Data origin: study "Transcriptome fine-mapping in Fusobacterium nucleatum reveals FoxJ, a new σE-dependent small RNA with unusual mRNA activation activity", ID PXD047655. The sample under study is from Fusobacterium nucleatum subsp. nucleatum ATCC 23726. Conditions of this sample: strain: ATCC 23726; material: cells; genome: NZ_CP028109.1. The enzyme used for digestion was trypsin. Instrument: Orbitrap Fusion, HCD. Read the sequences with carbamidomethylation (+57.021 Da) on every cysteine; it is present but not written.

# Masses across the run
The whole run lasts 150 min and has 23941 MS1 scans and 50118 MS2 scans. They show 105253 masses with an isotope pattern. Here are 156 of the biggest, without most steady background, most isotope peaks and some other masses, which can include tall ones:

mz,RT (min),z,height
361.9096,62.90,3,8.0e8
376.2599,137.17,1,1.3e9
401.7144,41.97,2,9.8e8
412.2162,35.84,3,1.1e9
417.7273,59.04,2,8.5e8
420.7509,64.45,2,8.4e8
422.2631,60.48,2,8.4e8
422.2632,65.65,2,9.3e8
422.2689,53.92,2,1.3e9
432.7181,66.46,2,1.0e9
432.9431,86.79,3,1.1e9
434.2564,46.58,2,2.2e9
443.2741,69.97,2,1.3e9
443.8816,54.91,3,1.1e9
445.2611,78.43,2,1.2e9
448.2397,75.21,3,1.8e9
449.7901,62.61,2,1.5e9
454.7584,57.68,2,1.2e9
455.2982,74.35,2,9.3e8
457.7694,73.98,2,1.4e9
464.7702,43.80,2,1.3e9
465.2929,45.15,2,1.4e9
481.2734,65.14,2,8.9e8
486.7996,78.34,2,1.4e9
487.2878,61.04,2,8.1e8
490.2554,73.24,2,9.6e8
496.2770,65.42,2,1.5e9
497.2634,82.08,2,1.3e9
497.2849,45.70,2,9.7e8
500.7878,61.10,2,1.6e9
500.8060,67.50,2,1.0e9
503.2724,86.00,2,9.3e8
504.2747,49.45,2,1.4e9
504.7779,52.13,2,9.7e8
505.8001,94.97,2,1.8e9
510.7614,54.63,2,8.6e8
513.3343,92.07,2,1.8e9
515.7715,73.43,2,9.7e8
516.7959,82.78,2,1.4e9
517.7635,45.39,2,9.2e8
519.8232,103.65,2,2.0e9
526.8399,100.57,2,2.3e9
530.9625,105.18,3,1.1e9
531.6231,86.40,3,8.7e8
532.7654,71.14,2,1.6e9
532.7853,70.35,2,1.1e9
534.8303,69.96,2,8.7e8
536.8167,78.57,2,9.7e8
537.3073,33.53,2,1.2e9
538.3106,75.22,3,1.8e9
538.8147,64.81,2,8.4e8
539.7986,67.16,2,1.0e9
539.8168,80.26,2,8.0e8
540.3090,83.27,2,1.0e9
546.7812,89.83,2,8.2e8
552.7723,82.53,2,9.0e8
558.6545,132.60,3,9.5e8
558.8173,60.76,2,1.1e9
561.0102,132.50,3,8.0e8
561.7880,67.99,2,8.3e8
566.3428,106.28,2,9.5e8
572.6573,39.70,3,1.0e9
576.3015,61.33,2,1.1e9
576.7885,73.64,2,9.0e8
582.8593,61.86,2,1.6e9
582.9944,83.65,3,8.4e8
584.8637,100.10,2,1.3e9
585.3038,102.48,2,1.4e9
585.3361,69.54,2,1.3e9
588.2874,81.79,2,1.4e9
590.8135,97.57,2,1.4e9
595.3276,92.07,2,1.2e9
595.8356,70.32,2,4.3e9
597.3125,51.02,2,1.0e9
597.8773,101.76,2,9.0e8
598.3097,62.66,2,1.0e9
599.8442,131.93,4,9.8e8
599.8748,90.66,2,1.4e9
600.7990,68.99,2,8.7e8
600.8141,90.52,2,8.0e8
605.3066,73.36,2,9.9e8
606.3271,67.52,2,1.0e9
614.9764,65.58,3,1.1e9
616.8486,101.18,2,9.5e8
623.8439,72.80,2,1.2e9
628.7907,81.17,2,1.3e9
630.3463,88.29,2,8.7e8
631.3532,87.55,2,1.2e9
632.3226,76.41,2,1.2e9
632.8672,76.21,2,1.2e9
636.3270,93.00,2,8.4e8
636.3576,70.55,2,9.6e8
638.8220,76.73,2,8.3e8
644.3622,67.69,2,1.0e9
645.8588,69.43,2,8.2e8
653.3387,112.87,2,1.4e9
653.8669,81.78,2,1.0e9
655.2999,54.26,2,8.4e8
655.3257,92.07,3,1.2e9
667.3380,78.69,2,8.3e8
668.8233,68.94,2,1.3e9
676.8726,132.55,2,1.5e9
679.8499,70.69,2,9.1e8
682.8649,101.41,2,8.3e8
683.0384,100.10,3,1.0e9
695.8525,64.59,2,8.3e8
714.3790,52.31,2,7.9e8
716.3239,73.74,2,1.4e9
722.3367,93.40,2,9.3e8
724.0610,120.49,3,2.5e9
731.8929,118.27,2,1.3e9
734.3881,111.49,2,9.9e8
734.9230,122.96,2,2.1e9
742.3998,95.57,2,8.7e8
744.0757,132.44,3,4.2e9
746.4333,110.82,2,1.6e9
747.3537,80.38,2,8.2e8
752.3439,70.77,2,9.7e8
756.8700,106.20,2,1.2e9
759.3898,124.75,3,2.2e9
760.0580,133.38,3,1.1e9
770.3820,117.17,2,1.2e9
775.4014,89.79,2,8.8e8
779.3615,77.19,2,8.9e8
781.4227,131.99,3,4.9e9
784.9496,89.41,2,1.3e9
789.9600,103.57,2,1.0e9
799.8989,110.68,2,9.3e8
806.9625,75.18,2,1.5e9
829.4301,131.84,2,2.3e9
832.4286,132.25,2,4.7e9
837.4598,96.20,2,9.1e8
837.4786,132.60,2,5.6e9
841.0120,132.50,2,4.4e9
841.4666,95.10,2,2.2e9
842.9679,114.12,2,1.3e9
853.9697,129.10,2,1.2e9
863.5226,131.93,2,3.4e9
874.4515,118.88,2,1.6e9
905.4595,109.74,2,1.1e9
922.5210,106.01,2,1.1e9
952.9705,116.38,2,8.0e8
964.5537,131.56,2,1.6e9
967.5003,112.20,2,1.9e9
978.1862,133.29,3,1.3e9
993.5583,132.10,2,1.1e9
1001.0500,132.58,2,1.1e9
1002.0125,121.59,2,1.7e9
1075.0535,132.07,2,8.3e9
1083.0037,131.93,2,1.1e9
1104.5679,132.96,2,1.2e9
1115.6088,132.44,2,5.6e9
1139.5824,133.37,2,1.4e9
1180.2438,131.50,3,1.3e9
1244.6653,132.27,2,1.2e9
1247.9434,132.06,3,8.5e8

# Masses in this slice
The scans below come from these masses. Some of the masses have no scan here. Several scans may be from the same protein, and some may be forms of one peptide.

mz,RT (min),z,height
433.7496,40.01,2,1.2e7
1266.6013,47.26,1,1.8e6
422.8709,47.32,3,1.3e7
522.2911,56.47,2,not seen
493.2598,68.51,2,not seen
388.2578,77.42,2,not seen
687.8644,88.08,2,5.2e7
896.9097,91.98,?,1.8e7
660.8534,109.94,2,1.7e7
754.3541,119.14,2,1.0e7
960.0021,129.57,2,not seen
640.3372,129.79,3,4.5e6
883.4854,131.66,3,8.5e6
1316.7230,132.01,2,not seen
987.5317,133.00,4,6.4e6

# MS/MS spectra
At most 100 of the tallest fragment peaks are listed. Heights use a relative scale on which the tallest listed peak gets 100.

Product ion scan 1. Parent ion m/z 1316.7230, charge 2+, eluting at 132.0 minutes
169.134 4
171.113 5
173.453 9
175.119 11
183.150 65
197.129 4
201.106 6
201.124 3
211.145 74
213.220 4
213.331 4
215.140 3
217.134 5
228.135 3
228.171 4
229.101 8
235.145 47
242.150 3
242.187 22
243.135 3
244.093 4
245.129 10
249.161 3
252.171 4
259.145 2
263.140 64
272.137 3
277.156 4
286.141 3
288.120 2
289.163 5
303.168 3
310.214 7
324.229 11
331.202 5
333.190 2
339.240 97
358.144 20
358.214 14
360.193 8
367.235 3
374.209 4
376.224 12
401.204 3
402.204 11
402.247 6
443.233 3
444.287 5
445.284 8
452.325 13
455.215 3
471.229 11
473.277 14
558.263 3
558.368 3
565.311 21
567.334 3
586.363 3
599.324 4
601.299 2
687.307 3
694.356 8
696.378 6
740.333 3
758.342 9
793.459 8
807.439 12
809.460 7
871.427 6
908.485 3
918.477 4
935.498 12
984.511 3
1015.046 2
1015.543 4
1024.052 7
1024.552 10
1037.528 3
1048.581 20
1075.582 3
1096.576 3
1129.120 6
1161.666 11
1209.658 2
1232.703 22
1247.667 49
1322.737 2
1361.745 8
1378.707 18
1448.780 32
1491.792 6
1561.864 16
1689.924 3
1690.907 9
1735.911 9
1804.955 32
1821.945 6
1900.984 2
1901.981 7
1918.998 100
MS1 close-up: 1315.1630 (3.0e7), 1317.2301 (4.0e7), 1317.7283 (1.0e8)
Annotated peaks: 175.119 = y1, 289.163 = y2, 402.247 = y3, 565.311 = y4, 694.356 = y5, 807.439 = y6, 935.498 = y7, 1048.581 = y8, 1161.666 = y9, 1232.703 = y10, 1361.745 = y11, 1448.780 = y12, 1561.864 = y13, 1690.907 = y14, 1821.945 = y15, 1918.998 = y16, 1024.052 = y17++, 1129.120 = y19++, 263.140 = b2, 376.224 = b3, 473.277 = b4, 586.363 = b5, 272.137 = y2-NH3, 918.477 = y7-NH3, 1900.984 = y16-H2O, 1901.981 = y16-NH3, 1015.046 = y17-H2O++, 1015.543 = y17-NH3++, 245.129 = b2-H2O, 358.214 = b3-H2O, 235.145 = a2, 445.284 = a4, 558.368 = a5, 183.150 = int(LP-CO), 201.106 = int(PM-CO), 201.124 = int(IS), 211.145 = int(LP), 215.140 = int(EI-CO), 228.135 = int(LN), 229.101 = int(PM), 242.150 = int(LQ), 242.187 = int(LK), 243.135 = int(EI), 249.161 = int(YL-CO), 277.156 = int(YL), 288.120 = int(SEA), 324.229 = int(LPL), 339.240 = int(PLK), 358.144 = int(PME), 374.209 = int(YLP), 401.204 = int(ISEA), 452.325 = int(LPLK), 471.229 = int(PMEI), 558.263 = int(PMEIS), 567.334 = int(PLKPM), 687.307 = int(PMEISE), 696.378 = int(PLKPME), 1024.552 = y17++ isotope
Potential peptides:
* VYLPLKPMEISEAILQLEYLNR 99%

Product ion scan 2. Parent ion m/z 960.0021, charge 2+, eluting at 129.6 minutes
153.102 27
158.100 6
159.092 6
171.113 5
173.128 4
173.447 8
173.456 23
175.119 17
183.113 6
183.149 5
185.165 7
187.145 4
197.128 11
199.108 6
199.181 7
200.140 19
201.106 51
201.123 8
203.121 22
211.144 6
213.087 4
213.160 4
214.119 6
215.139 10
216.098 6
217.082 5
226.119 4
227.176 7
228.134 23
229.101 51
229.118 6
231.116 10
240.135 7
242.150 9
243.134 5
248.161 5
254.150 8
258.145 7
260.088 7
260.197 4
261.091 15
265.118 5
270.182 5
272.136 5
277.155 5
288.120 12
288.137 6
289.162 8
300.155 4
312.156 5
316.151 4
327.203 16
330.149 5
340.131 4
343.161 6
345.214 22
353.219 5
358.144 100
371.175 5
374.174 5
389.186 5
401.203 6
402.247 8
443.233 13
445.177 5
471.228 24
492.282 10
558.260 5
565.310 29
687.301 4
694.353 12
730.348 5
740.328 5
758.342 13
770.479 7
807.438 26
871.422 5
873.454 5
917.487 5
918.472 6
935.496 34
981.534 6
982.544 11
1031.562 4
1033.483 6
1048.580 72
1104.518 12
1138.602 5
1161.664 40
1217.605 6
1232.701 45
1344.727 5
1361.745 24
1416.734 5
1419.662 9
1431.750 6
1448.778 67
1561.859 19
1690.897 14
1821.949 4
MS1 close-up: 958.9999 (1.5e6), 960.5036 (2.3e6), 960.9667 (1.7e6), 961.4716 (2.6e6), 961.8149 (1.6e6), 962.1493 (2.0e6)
Against scan 1, the neutral mass is about 713.44 Da lighter. The peaks in common include that scan's y8, y9, y10, y11, y12, y13, y14 and y15.
Annotated peaks: 175.119 = y1, 289.162 = y2, 402.247 = y3, 565.310 = y4, 694.353 = y5, 807.438 = y6, 935.496 = y7, 1048.580 = y8, 1161.664 = y9, 1232.701 = y10, 1361.745 = y11, 1448.778 = y12, 1561.859 = y13, 1690.897 = y14, 1821.949 = y15, 229.101 = b2, 358.144 = b3, 471.228 = b4, 558.260 = b5, 687.301 = b6, 758.342 = b7, 871.422 = b8, 272.136 = y2-NH3, 917.487 = y7-H2O, 918.472 = y7-NH3, 1031.562 = y8-NH3, 1344.727 = y11-NH3, 1431.750 = y12-NH3, 340.131 = b3-H2O, 740.328 = b7-H2O, 201.106 = a2, 330.149 = a3, 443.233 = a4, 730.348 = a7, 173.128 = int(IS-CO), 183.113 = int(IS-H2O), 199.181 = int(IL-CO), 200.140 = int(LN-CO), 201.123 = int(IS), 215.139 = int(EI-CO), 217.082 = int(SE), 227.176 = int(IL), 228.134 = int(LN), 242.150 = int(LQ), 243.134 = int(EI), 261.091 = int(ME), 277.155 = int(YL), 288.120 = int(SEA), 374.174 = int(MEI), 401.203 = int(ISEA)
Potential peptides:
* PMEISEAILQLEYLNR 99%

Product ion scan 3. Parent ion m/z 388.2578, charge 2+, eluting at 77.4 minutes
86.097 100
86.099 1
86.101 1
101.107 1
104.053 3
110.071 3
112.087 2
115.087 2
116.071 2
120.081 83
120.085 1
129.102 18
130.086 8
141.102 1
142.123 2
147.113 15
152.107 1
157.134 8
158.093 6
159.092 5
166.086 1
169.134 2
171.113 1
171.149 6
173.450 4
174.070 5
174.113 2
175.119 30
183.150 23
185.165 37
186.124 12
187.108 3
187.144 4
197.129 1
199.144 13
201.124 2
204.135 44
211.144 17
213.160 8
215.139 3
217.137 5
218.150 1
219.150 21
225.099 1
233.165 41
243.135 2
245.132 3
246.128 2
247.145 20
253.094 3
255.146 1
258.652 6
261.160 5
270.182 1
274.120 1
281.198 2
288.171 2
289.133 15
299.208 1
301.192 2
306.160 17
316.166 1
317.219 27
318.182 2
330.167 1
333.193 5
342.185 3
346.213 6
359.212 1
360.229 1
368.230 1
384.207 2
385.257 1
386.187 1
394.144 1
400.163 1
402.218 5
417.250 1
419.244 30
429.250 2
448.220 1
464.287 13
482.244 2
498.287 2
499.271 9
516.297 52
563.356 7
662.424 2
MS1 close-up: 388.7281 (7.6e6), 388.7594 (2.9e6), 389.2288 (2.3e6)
Annotated peaks: 147.113 = y1, 204.135 = y2, 317.219 = y3, 464.287 = y4, 563.356 = y5, 662.424 = y6, 213.160 = b2, 129.102 = y1-H2O, 130.086 = y1-NH3, 186.124 = y2-H2O, 187.108 = y2-NH3, 299.208 = y3-H2O, 185.165 = a2, 171.113 = int(LG), 171.149 = int(VV-CO), 199.144 = int(VV), 219.150 = int(VF-CO), 233.165 = int(FL-CO), 247.145 = int(VF), 261.160 = int(FL), 318.182 = int(FLG), 346.213 = int(VVF), 360.229 = int(VFL), 417.250 = int(VFLG), 86.097 = imm(L/I), 101.107 = imm(K), 120.081 = imm(F)
Potential peptides:
* IVVFLGK 99%

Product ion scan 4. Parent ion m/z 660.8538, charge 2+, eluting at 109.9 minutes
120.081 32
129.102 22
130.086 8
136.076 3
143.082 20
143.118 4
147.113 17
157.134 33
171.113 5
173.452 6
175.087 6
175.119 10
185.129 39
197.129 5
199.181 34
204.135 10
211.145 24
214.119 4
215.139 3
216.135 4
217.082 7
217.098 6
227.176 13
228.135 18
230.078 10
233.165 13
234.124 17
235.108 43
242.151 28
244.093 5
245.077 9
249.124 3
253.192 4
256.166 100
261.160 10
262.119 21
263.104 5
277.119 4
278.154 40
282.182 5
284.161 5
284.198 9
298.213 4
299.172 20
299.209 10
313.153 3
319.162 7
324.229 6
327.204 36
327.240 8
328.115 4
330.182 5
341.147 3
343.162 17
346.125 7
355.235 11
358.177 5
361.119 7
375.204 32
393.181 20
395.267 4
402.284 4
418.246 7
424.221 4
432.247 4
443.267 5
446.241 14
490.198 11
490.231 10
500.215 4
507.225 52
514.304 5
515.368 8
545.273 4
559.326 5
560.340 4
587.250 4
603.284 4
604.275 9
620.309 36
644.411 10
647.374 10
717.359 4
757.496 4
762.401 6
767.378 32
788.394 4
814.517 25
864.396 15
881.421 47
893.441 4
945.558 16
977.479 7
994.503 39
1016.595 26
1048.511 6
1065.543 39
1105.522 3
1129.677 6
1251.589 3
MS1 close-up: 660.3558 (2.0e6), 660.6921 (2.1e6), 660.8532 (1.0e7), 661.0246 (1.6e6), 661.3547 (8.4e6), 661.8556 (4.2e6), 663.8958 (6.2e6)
Annotated peaks: 147.113 = y1, 278.154 = y2, 393.181 = y3, 507.225 = y4, 620.309 = y5, 767.378 = y6, 881.421 = y7, 994.503 = y8, 1065.543 = y9, 143.082 = b2, 256.166 = b3, 327.204 = b4, 129.102 = y1-H2O, 130.086 = y1-NH3, 490.198 = y4-NH3, 603.284 = y5-NH3, 864.396 = y7-NH3, 977.479 = y8-NH3, 1048.511 = y9-NH3, 299.209 = a4, 157.134 = int(AI-CO), 185.129 = int(AI), 228.135 = int(LN), 230.078 = int(ND), 233.165 = int(FL-CO), 234.124 = int(NF-CO), 261.160 = int(FL), 262.119 = int(NF), 298.213 = int(IAL), 299.172 = int(ALN), 343.162 = int(LND), 361.119 = int(NDM), 375.204 = int(LNF), 446.241 = int(ALNF), 490.231 = int(FLND), 120.081 = imm(F)
Potential peptides:
* AAIALNFLNDMK 99%
Probably mixed in: ILGAILFEQTMDSKIDGK, 3+, precursor 660.36. Ions: 204.135 = y2, 227.176 = b2, 284.198 = b3, 319.162 = y3, 355.235 = b4, 432.247 = y4, 560.340 = y5, 647.374 = y6, 762.401 = y7, 893.441 = y8, 1251.589 = y11

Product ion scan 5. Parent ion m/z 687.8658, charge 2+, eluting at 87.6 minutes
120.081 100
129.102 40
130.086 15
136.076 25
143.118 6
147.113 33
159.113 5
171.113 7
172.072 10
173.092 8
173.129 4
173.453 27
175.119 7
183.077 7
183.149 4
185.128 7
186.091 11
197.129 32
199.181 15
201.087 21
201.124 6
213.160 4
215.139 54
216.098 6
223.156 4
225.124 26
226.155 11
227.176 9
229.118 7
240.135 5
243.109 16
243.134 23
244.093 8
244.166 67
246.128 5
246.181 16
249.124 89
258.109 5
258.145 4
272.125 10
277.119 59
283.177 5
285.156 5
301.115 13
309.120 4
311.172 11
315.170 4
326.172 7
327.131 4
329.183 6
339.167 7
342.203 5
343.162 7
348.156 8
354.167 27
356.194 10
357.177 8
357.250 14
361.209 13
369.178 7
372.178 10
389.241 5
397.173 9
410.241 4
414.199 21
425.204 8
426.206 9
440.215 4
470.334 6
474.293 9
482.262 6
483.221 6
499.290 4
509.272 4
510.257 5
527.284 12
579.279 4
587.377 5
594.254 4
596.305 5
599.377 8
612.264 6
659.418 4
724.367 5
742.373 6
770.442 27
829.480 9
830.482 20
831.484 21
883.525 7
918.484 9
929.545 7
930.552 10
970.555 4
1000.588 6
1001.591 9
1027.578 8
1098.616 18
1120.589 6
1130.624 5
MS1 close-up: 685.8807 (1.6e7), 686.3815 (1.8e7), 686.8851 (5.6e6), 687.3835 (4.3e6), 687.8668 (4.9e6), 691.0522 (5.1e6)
Annotated peaks: 147.113 = y1, 244.166 = y2, 357.250 = y3, 470.334 = y4, 599.377 = y5, 770.442 = y7, 883.525 = y8, 970.555 = y9, 1027.578 = y10, 1098.616 = y11, 277.119 = b2, 348.156 = b3, 129.102 = y1-H2O, 130.086 = y1-NH3, 226.155 = y2-H2O, 249.124 = a2, 216.098 = int(AGS), 240.135 = int(GSI-H2O), 258.109 = int(EAG), 258.145 = int(GSI), 285.156 = int(IGN), 301.115 = int(GNE), 329.183 = int(AGSI), 339.167 = int(NEL-H2O), 357.177 = int(NEL), 414.199 = int(IGNE), 120.081 = imm(F)
Potential peptides:
* FEAGSIGNELLPK 99%

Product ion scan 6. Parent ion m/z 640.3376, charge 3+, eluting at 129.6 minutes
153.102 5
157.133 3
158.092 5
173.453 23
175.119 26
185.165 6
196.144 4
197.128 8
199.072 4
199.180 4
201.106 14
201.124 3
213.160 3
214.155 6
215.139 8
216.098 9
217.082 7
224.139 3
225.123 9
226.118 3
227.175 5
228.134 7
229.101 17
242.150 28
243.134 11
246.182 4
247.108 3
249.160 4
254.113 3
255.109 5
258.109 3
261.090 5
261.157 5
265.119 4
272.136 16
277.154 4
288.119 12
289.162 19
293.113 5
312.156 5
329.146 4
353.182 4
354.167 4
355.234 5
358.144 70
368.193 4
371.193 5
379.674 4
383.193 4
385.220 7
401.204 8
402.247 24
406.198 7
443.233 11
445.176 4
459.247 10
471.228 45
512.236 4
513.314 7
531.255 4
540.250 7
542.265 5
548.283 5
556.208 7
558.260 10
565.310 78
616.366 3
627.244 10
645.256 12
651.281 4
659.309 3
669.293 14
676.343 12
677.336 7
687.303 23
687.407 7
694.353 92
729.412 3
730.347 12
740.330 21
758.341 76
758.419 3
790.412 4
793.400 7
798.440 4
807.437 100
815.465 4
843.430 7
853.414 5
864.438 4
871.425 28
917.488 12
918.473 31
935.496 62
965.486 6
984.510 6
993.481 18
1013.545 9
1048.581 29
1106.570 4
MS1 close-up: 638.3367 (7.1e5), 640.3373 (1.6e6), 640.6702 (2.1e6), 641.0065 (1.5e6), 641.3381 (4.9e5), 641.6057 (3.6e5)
Same neutral mass as scan 2, in a different charge state and at about the same time. Recurring here: that scan's y1, y2, y3, y4, y5, y6, y7 and y8.
Annotated peaks: 175.119 = y1, 289.162 = y2, 402.247 = y3, 565.310 = y4, 694.353 = y5, 807.437 = y6, 935.496 = y7, 1048.581 = y8, 229.101 = b2, 358.144 = b3, 471.228 = b4, 558.260 = b5, 687.303 = b6, 758.341 = b7, 871.425 = b8, 984.510 = b9, 158.092 = y1-NH3, 272.136 = y2-NH3, 385.220 = y3-NH3, 548.283 = y4-NH3, 676.343 = y5-H2O, 790.412 = y6-NH3, 917.488 = y7-H2O, 918.473 = y7-NH3, 459.247 = y7-H2O++, 540.250 = b5-H2O, 669.293 = b6-H2O, 740.330 = b7-H2O, 853.414 = b8-H2O, 201.106 = a2, 443.233 = a4, 659.309 = a6, 730.347 = a7, 843.430 = a8, 199.072 = int(SE-H2O), 199.180 = int(IL-CO), 201.124 = int(IS), 214.155 = int(LQ-CO), 215.139 = int(EI-CO), 217.082 = int(SE), 225.123 = int(EI-H2O), 227.175 = int(IL), 228.134 = int(LN), 242.150 = int(LQ), 243.134 = int(EI), 249.160 = int(YL-CO), 261.090 = int(ME), 265.119 = int(EY-CO), 277.154 = int(YL), 288.119 = int(SEA), 293.113 = int(EY), 353.182 = int(QLE-H2O), 355.234 = int(ILQ), 371.193 = int(QLE), 401.204 = int(ISEA), 406.198 = int(LEY)
Potential peptides:
* PMEISEAILQLEYLNR 99%

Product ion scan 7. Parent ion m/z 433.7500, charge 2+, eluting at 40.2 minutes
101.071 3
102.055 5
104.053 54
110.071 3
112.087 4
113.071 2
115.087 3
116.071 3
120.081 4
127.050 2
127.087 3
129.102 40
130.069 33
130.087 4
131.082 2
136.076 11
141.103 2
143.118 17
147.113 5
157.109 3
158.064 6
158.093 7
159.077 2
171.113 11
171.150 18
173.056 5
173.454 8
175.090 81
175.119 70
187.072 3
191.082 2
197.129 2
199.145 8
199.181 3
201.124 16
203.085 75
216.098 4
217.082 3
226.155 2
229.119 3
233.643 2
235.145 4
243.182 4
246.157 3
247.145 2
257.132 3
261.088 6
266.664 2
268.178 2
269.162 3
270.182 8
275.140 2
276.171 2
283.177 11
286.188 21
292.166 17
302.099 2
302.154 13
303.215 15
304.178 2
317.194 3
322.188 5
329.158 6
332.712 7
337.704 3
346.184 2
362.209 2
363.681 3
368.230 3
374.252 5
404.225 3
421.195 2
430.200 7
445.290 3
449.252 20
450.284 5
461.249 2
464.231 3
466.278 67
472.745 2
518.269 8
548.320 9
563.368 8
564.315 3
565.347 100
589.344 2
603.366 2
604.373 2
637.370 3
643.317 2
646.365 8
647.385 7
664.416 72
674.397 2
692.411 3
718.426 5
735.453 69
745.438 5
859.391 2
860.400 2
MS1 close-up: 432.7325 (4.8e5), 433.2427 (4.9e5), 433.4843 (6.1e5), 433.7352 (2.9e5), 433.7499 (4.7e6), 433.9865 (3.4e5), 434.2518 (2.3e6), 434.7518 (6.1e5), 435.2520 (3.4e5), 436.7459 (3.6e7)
Annotated peaks: 175.119 = y1, 303.215 = y2, 466.278 = y3, 565.347 = y4, 283.177 = y4++, 664.416 = y5, 332.712 = y5++, 735.453 = y6, 368.230 = y6++, 203.085 = b2, 302.154 = b3, 157.109 = y1-H2O, 158.093 = y1-NH3, 286.188 = y2-NH3, 449.252 = y3-NH3, 548.320 = y4-NH3, 647.385 = y5-NH3, 718.426 = y6-NH3, 175.090 = a2, 143.118 = int(AV-CO), 171.113 = int(AV), 171.150 = int(VV-CO), 199.145 = int(VV), 270.182 = int(AVV), 292.166 = int(YK), 362.209 = int(VVY), 104.053 = imm(M), 112.087 = imm(R-NH3), 136.076 = imm(Y)
Potential peptides:
* MAVVYKR 99%

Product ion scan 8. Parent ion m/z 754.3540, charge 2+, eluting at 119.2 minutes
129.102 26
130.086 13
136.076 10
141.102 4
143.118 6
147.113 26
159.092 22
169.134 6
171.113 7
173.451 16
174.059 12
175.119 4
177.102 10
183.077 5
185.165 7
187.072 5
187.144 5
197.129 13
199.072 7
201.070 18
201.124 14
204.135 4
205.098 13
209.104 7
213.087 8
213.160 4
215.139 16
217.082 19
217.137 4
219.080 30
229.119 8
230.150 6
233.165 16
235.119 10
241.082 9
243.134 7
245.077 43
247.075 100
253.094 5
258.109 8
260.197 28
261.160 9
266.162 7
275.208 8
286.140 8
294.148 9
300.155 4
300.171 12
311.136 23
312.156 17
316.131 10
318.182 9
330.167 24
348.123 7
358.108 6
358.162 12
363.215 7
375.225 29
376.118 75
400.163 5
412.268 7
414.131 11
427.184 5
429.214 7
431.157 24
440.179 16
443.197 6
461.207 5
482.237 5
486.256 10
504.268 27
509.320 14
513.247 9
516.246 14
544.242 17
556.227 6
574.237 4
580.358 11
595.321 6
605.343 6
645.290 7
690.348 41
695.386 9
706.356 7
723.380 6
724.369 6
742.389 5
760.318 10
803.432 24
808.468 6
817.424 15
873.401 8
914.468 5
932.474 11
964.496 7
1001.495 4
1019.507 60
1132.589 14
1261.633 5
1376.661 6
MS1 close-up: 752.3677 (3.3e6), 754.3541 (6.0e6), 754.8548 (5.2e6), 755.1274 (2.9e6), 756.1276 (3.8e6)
Annotated peaks: 147.113 = y1, 260.197 = y2, 375.225 = y3, 504.268 = y4, 690.348 = y5, 803.432 = y6, 932.474 = y7, 1019.507 = y8, 1132.589 = y9, 1261.633 = y10, 1376.661 = y11, 247.075 = b2, 376.118 = b3, 129.102 = y1-H2O, 130.086 = y1-NH3, 486.256 = y4-H2O, 914.468 = y7-H2O, 1001.495 = y8-H2O, 358.108 = b3-H2O, 219.080 = a2, 348.123 = a3, 199.072 = int(SE-H2O), 201.124 = int(IS), 215.139 = int(EI-CO), 217.082 = int(SE), 229.119 = int(DL), 243.134 = int(EI), 245.077 = int(DE), 300.171 = int(LW), 312.156 = int(EIS-H2O), 316.131 = int(WE), 330.167 = int(EIS), 358.162 = int(DEI), 429.214 = int(ELW), 431.157 = int(WED), 516.246 = int(SELW), 544.242 = int(LWED), 159.092 = imm(W)
Potential peptides:
* MDEISELWEDLK 99%

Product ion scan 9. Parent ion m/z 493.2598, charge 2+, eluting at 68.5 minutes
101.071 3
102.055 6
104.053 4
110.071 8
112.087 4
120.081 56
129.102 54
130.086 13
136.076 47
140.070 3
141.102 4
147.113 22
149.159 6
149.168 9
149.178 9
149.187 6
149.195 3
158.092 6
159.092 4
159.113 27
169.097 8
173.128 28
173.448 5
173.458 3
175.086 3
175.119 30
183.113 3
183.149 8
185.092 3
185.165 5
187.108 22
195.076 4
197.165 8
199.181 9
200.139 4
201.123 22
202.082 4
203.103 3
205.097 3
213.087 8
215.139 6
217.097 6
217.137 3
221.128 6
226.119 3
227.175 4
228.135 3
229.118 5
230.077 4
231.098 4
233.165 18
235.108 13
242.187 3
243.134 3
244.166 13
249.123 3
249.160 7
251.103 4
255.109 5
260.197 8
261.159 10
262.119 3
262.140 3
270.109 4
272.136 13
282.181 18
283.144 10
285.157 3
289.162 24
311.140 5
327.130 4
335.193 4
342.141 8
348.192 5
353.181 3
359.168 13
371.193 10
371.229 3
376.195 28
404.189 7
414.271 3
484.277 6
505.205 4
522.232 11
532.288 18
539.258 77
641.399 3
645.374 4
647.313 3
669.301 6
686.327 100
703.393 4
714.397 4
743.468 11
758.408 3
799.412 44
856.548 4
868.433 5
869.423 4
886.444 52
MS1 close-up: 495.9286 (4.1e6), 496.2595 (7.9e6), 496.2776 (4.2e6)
Annotated peaks: 175.119 = y1, 289.162 = y2, 376.195 = y3, 539.258 = y4, 686.327 = y5, 799.412 = y6, 886.444 = y7, 187.108 = b2, 158.092 = y1-NH3, 272.136 = y2-NH3, 359.168 = y3-NH3, 522.232 = y4-NH3, 669.301 = y5-NH3, 868.433 = y7-H2O, 869.423 = y7-NH3, 169.097 = b2-H2O, 282.181 = b3-H2O, 159.113 = a2, 173.128 = int(SL-CO), 183.113 = int(SL-H2O), 201.123 = int(SL), 202.082 = int(SN), 233.165 = int(LF-CO), 251.103 = int(YS), 261.159 = int(LF), 283.144 = int(FY-CO), 311.140 = int(FY), 348.192 = int(SLF), 112.087 = imm(R-NH3), 120.081 = imm(F), 136.076 = imm(Y)
Potential peptides:
* VSLFYSNR 99%

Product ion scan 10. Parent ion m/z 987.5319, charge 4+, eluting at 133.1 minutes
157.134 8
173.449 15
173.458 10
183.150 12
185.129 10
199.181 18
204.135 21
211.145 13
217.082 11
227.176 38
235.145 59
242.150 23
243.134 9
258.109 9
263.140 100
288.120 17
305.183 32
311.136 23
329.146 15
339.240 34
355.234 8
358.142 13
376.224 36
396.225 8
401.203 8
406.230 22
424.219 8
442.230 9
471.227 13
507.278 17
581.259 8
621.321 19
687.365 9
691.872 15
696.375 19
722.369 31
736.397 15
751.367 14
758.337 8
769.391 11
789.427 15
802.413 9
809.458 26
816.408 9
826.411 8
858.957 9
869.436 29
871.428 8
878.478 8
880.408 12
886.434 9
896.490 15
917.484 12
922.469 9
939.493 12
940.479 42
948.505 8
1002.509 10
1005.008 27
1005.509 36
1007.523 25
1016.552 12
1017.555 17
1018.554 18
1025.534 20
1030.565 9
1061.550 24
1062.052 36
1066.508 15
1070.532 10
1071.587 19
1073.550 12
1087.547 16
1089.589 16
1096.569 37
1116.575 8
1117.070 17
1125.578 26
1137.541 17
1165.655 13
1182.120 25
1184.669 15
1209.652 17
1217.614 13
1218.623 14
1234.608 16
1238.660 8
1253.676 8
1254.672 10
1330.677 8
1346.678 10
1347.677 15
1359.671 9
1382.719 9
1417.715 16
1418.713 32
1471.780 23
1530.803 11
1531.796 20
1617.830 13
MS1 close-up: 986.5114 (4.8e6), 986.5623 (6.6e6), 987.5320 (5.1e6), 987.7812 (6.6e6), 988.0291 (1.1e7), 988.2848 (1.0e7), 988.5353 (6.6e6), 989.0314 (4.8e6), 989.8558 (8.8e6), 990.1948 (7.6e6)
Annotated peaks: 204.135 = y2, 305.183 = y3, 406.230 = y4, 507.278 = y5, 621.321 = y6, 722.369 = y7, 869.436 = y8, 940.479 = y9, 1087.547 = y10, 1234.608 = y11, 802.413 = y14++, 858.957 = y15++, 1005.008 = y17++, 1061.550 = y18++, 1125.578 = y19++, 1182.120 = y20++, 1238.660 = y21++, 263.140 = b2, 376.224 = b3, 1071.587 = b9, 1184.669 = b10, 1471.780 = b13, 736.397 = b13++, 922.469 = y9-H2O, 1116.575 = y19-H2O++, 1117.070 = y19-NH3++, 1254.672 = b11-NH3, 691.872 = b12-H2O++, 235.145 = a2, 157.134 = int(AI-CO), 183.150 = int(LP-CO), 185.129 = int(AI), 199.181 = int(IL-CO), 211.145 = int(LP), 217.082 = int(SE), 227.176 = int(IL), 242.150 = int(LQ), 243.134 = int(EI), 288.120 = int(SEA), 339.240 = int(PLK), 355.234 = int(ILQ), 358.142 = int(PME), 401.203 = int(ISEA), 471.227 = int(PMEI), 696.375 = int(PLKPME), 1005.509 = y17++ isotope, 1062.052 = y18++ isotope
Potential peptides:
* VYLPLKPMEISEAILQLEYLNRVFFAFTNTTTGK 99%
Probably mixed in: EQAIIAEEAGAVAVMALER, 2+, precursor 986.02. Ions: 258.109 = b2, 329.146 = b3, 442.230 = b4, 789.427 = y7, 1016.552 = y10

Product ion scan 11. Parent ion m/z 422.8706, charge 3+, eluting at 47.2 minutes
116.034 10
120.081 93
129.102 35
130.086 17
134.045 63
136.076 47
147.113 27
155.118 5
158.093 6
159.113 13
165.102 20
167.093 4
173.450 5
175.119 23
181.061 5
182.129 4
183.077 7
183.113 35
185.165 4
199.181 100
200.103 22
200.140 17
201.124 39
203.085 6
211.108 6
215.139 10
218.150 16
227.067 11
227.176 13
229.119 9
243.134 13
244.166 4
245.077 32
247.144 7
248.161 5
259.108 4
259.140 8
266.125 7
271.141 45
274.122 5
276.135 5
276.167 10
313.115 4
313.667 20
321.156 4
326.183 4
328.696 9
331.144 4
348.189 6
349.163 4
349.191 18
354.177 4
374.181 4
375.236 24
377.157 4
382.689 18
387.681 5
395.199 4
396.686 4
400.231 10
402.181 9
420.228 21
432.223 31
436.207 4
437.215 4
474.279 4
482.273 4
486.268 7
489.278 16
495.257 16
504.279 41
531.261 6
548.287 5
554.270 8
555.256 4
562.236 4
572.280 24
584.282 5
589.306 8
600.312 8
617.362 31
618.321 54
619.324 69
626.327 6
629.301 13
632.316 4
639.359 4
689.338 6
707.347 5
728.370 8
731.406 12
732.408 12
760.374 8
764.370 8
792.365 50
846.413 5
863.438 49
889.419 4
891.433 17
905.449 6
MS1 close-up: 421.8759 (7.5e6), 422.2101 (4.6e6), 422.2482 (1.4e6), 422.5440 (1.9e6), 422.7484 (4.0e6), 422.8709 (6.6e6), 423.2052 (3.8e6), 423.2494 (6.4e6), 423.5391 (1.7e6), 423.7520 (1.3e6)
Annotated peaks: 134.045 = y1, 400.231 = b3, 572.280 = b5, 792.365 = b7, 396.686 = b7++, 891.433 = b8, 116.034 = y1-H2O, 245.077 = y2-H2O, 554.270 = b5-H2O, 555.256 = b5-NH3, 387.681 = b7-H2O++, 437.215 = b8-H2O++, 764.370 = a7, 863.438 = a8, 136.076 = imm(Y)
Potential peptides:
* RKDGDYGVIED 98%
Probably mixed in: FQVEAGHAGGYK, 3+, precursor 421.88. Ions: 147.113 = y1, 276.135 = b2, 495.257 = y5, 632.316 = y6, 689.338 = y7, 760.374 = y8, 889.419 = y9

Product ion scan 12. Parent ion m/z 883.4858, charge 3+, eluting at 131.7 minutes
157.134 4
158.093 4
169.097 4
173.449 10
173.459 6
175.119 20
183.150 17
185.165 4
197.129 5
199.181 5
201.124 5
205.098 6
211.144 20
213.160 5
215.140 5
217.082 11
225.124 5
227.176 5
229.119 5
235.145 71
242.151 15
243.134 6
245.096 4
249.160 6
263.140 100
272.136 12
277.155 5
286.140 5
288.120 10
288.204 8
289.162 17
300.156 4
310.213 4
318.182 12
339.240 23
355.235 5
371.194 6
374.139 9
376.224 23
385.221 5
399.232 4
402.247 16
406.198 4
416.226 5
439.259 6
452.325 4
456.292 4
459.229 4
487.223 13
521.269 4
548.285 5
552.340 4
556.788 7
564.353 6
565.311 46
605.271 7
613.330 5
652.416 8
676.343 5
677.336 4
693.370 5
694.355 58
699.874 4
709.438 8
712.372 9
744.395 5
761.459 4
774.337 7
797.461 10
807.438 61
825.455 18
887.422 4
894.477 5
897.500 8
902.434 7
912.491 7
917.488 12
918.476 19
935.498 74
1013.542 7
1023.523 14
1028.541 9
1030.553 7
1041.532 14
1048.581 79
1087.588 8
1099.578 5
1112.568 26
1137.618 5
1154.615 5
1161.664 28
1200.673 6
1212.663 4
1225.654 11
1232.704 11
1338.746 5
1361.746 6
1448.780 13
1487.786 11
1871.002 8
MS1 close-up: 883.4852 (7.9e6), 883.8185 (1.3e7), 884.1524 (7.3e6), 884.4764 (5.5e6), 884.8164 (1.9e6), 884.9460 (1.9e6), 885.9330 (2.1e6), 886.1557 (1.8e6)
Compared with scan 1, this peptide measures about 16.00 Da heavier. Recurring here: scan 1's y5, y6, y7, y8, y9, y10, y11 and y12.
Annotated peaks: 175.119 = y1, 289.162 = y2, 402.247 = y3, 565.311 = y4, 694.355 = y5, 807.438 = y6, 935.498 = y7, 1048.581 = y8, 1161.664 = y9, 1232.704 = y10, 1361.746 = y11, 1448.780 = y12, 263.140 = b2, 376.224 = b3, 1087.588 = b9, 1200.673 = b10, 1487.786 = b13, 744.395 = b13++, 158.093 = y1-NH3, 272.136 = y2-NH3, 385.221 = y3-NH3, 548.285 = y4-NH3, 676.343 = y5-H2O, 917.488 = y7-H2O, 918.476 = y7-NH3, 1871.002 = y16-CH4SO, 699.874 = b12-H2O++, 235.145 = a2, 183.150 = int(LP-CO), 199.181 = int(IL-CO), 201.124 = int(IS), 211.144 = int(LP), 215.140 = int(EI-CO), 217.082 = int(SE), 225.124 = int(EI-H2O), 227.176 = int(IL), 242.151 = int(LQ), 243.134 = int(EI), 245.096 = int(PM[+15.9949]), 249.160 = int(YL-CO), 277.155 = int(YL), 288.120 = int(SEA), 339.240 = int(PLK), 355.235 = int(ILQ), 371.194 = int(QLE), 374.139 = int(PM[+15.9949]E), 406.198 = int(LEY), 452.325 = int(LPLK), 487.223 = int(PM[+15.9949]EI), 712.372 = int(PLKPM[+15.9949]E)
Potential peptides:
* VYLPLKPM[+15.9949]EISEAILQLEYLNR 99%

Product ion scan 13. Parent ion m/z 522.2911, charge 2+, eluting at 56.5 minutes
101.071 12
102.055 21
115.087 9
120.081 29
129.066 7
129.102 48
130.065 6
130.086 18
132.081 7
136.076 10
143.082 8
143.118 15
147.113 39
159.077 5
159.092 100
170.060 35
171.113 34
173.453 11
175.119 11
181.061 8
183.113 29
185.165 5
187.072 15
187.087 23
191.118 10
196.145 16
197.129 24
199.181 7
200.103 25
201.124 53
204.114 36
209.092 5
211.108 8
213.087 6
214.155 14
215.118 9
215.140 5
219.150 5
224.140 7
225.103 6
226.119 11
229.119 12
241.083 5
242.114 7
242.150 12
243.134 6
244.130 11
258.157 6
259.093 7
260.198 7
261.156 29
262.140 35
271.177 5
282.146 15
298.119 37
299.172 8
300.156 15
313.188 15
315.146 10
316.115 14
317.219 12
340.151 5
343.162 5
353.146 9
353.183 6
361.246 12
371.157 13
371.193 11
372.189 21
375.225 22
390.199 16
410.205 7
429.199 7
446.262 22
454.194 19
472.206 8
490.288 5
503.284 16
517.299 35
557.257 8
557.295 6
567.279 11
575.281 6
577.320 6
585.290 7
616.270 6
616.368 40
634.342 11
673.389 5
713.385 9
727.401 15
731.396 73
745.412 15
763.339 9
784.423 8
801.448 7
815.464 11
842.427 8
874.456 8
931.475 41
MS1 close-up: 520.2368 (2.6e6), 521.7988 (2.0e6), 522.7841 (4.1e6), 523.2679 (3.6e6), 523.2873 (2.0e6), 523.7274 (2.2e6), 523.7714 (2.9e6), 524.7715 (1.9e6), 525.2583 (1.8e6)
Annotated peaks: 147.113 = y1, 261.156 = y2, 390.199 = y3, 503.284 = y4, 616.368 = y5, 815.464 = y7, 229.119 = b2, 300.156 = b3, 129.102 = y1-H2O, 130.086 = y1-NH3, 244.130 = y2-NH3, 372.189 = y3-H2O, 727.401 = y6-NH3, 211.108 = b2-H2O, 282.146 = b3-H2O, 410.205 = b4-H2O, 102.055 = a1, 201.124 = a2, 299.172 = int(VAQ), 313.188 = int(AQL), 101.071 = imm(Q)
Potential peptides:
* EVAQLIENK 98%
Probably mixed in: LGEEVAAIDK, 2+, precursor 522.78. Ions: 171.113 = b2, 262.140 = y2, 375.225 = y3, 429.199 = b4, 446.262 = y4, 517.299 = y5, 745.412 = y7, 874.456 = y8, 931.475 = y9

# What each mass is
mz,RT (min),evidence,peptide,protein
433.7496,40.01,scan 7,MAVVYKR,raiA
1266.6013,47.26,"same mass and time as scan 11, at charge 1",RKDGDYGVIED,raiA
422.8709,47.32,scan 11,RKDGDYGVIED,raiA
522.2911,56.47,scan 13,EVAQLIENK,"Uracil-DNA glycosylase, family 4 (D5REE2)"
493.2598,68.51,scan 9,VSLFYSNR,Oxidoreductase NAD-binding domain protein (D5RET4)
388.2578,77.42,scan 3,IVVFLGK,"Uracil-DNA glycosylase, family 4 (D5REE2)"
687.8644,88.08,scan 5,FEAGSIGNELLPK,"Uracil-DNA glycosylase, family 4 (D5REE2)"
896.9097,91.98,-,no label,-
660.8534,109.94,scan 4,AAIALNFLNDMK,"Uracil-DNA glycosylase, family 4 (D5REE2)"
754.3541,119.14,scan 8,MDEISELWEDLK,"Uracil-DNA glycosylase, family 4 (D5REE2)"
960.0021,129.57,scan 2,PMEISEAILQLEYLNR,raiA
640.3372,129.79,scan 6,PMEISEAILQLEYLNR,raiA
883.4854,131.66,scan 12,VYLPLKPM[+15.9949]EISEAILQLEYLNR,raiA
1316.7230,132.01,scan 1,VYLPLKPMEISEAILQLEYLNR,raiA
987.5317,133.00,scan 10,VYLPLKPMEISEAILQLEYLNRVFFAFTNTTTGK,raiA

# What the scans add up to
- Scans 1, 2, 6, 7, 10, 11 and 12: 5 peptides of Ribosome hibernation promoting factor (raiA, D5RD85). These scans cover residues 131-181 of its 181 residues.
- Scans 3, 4, 5, 8 and 13: 5 peptides of Uracil-DNA glycosylase, family 4 (HMPREF0397_1577, D5REE2). These scans cover residues 4-28, 122-137 and 177-188 of its 198 residues.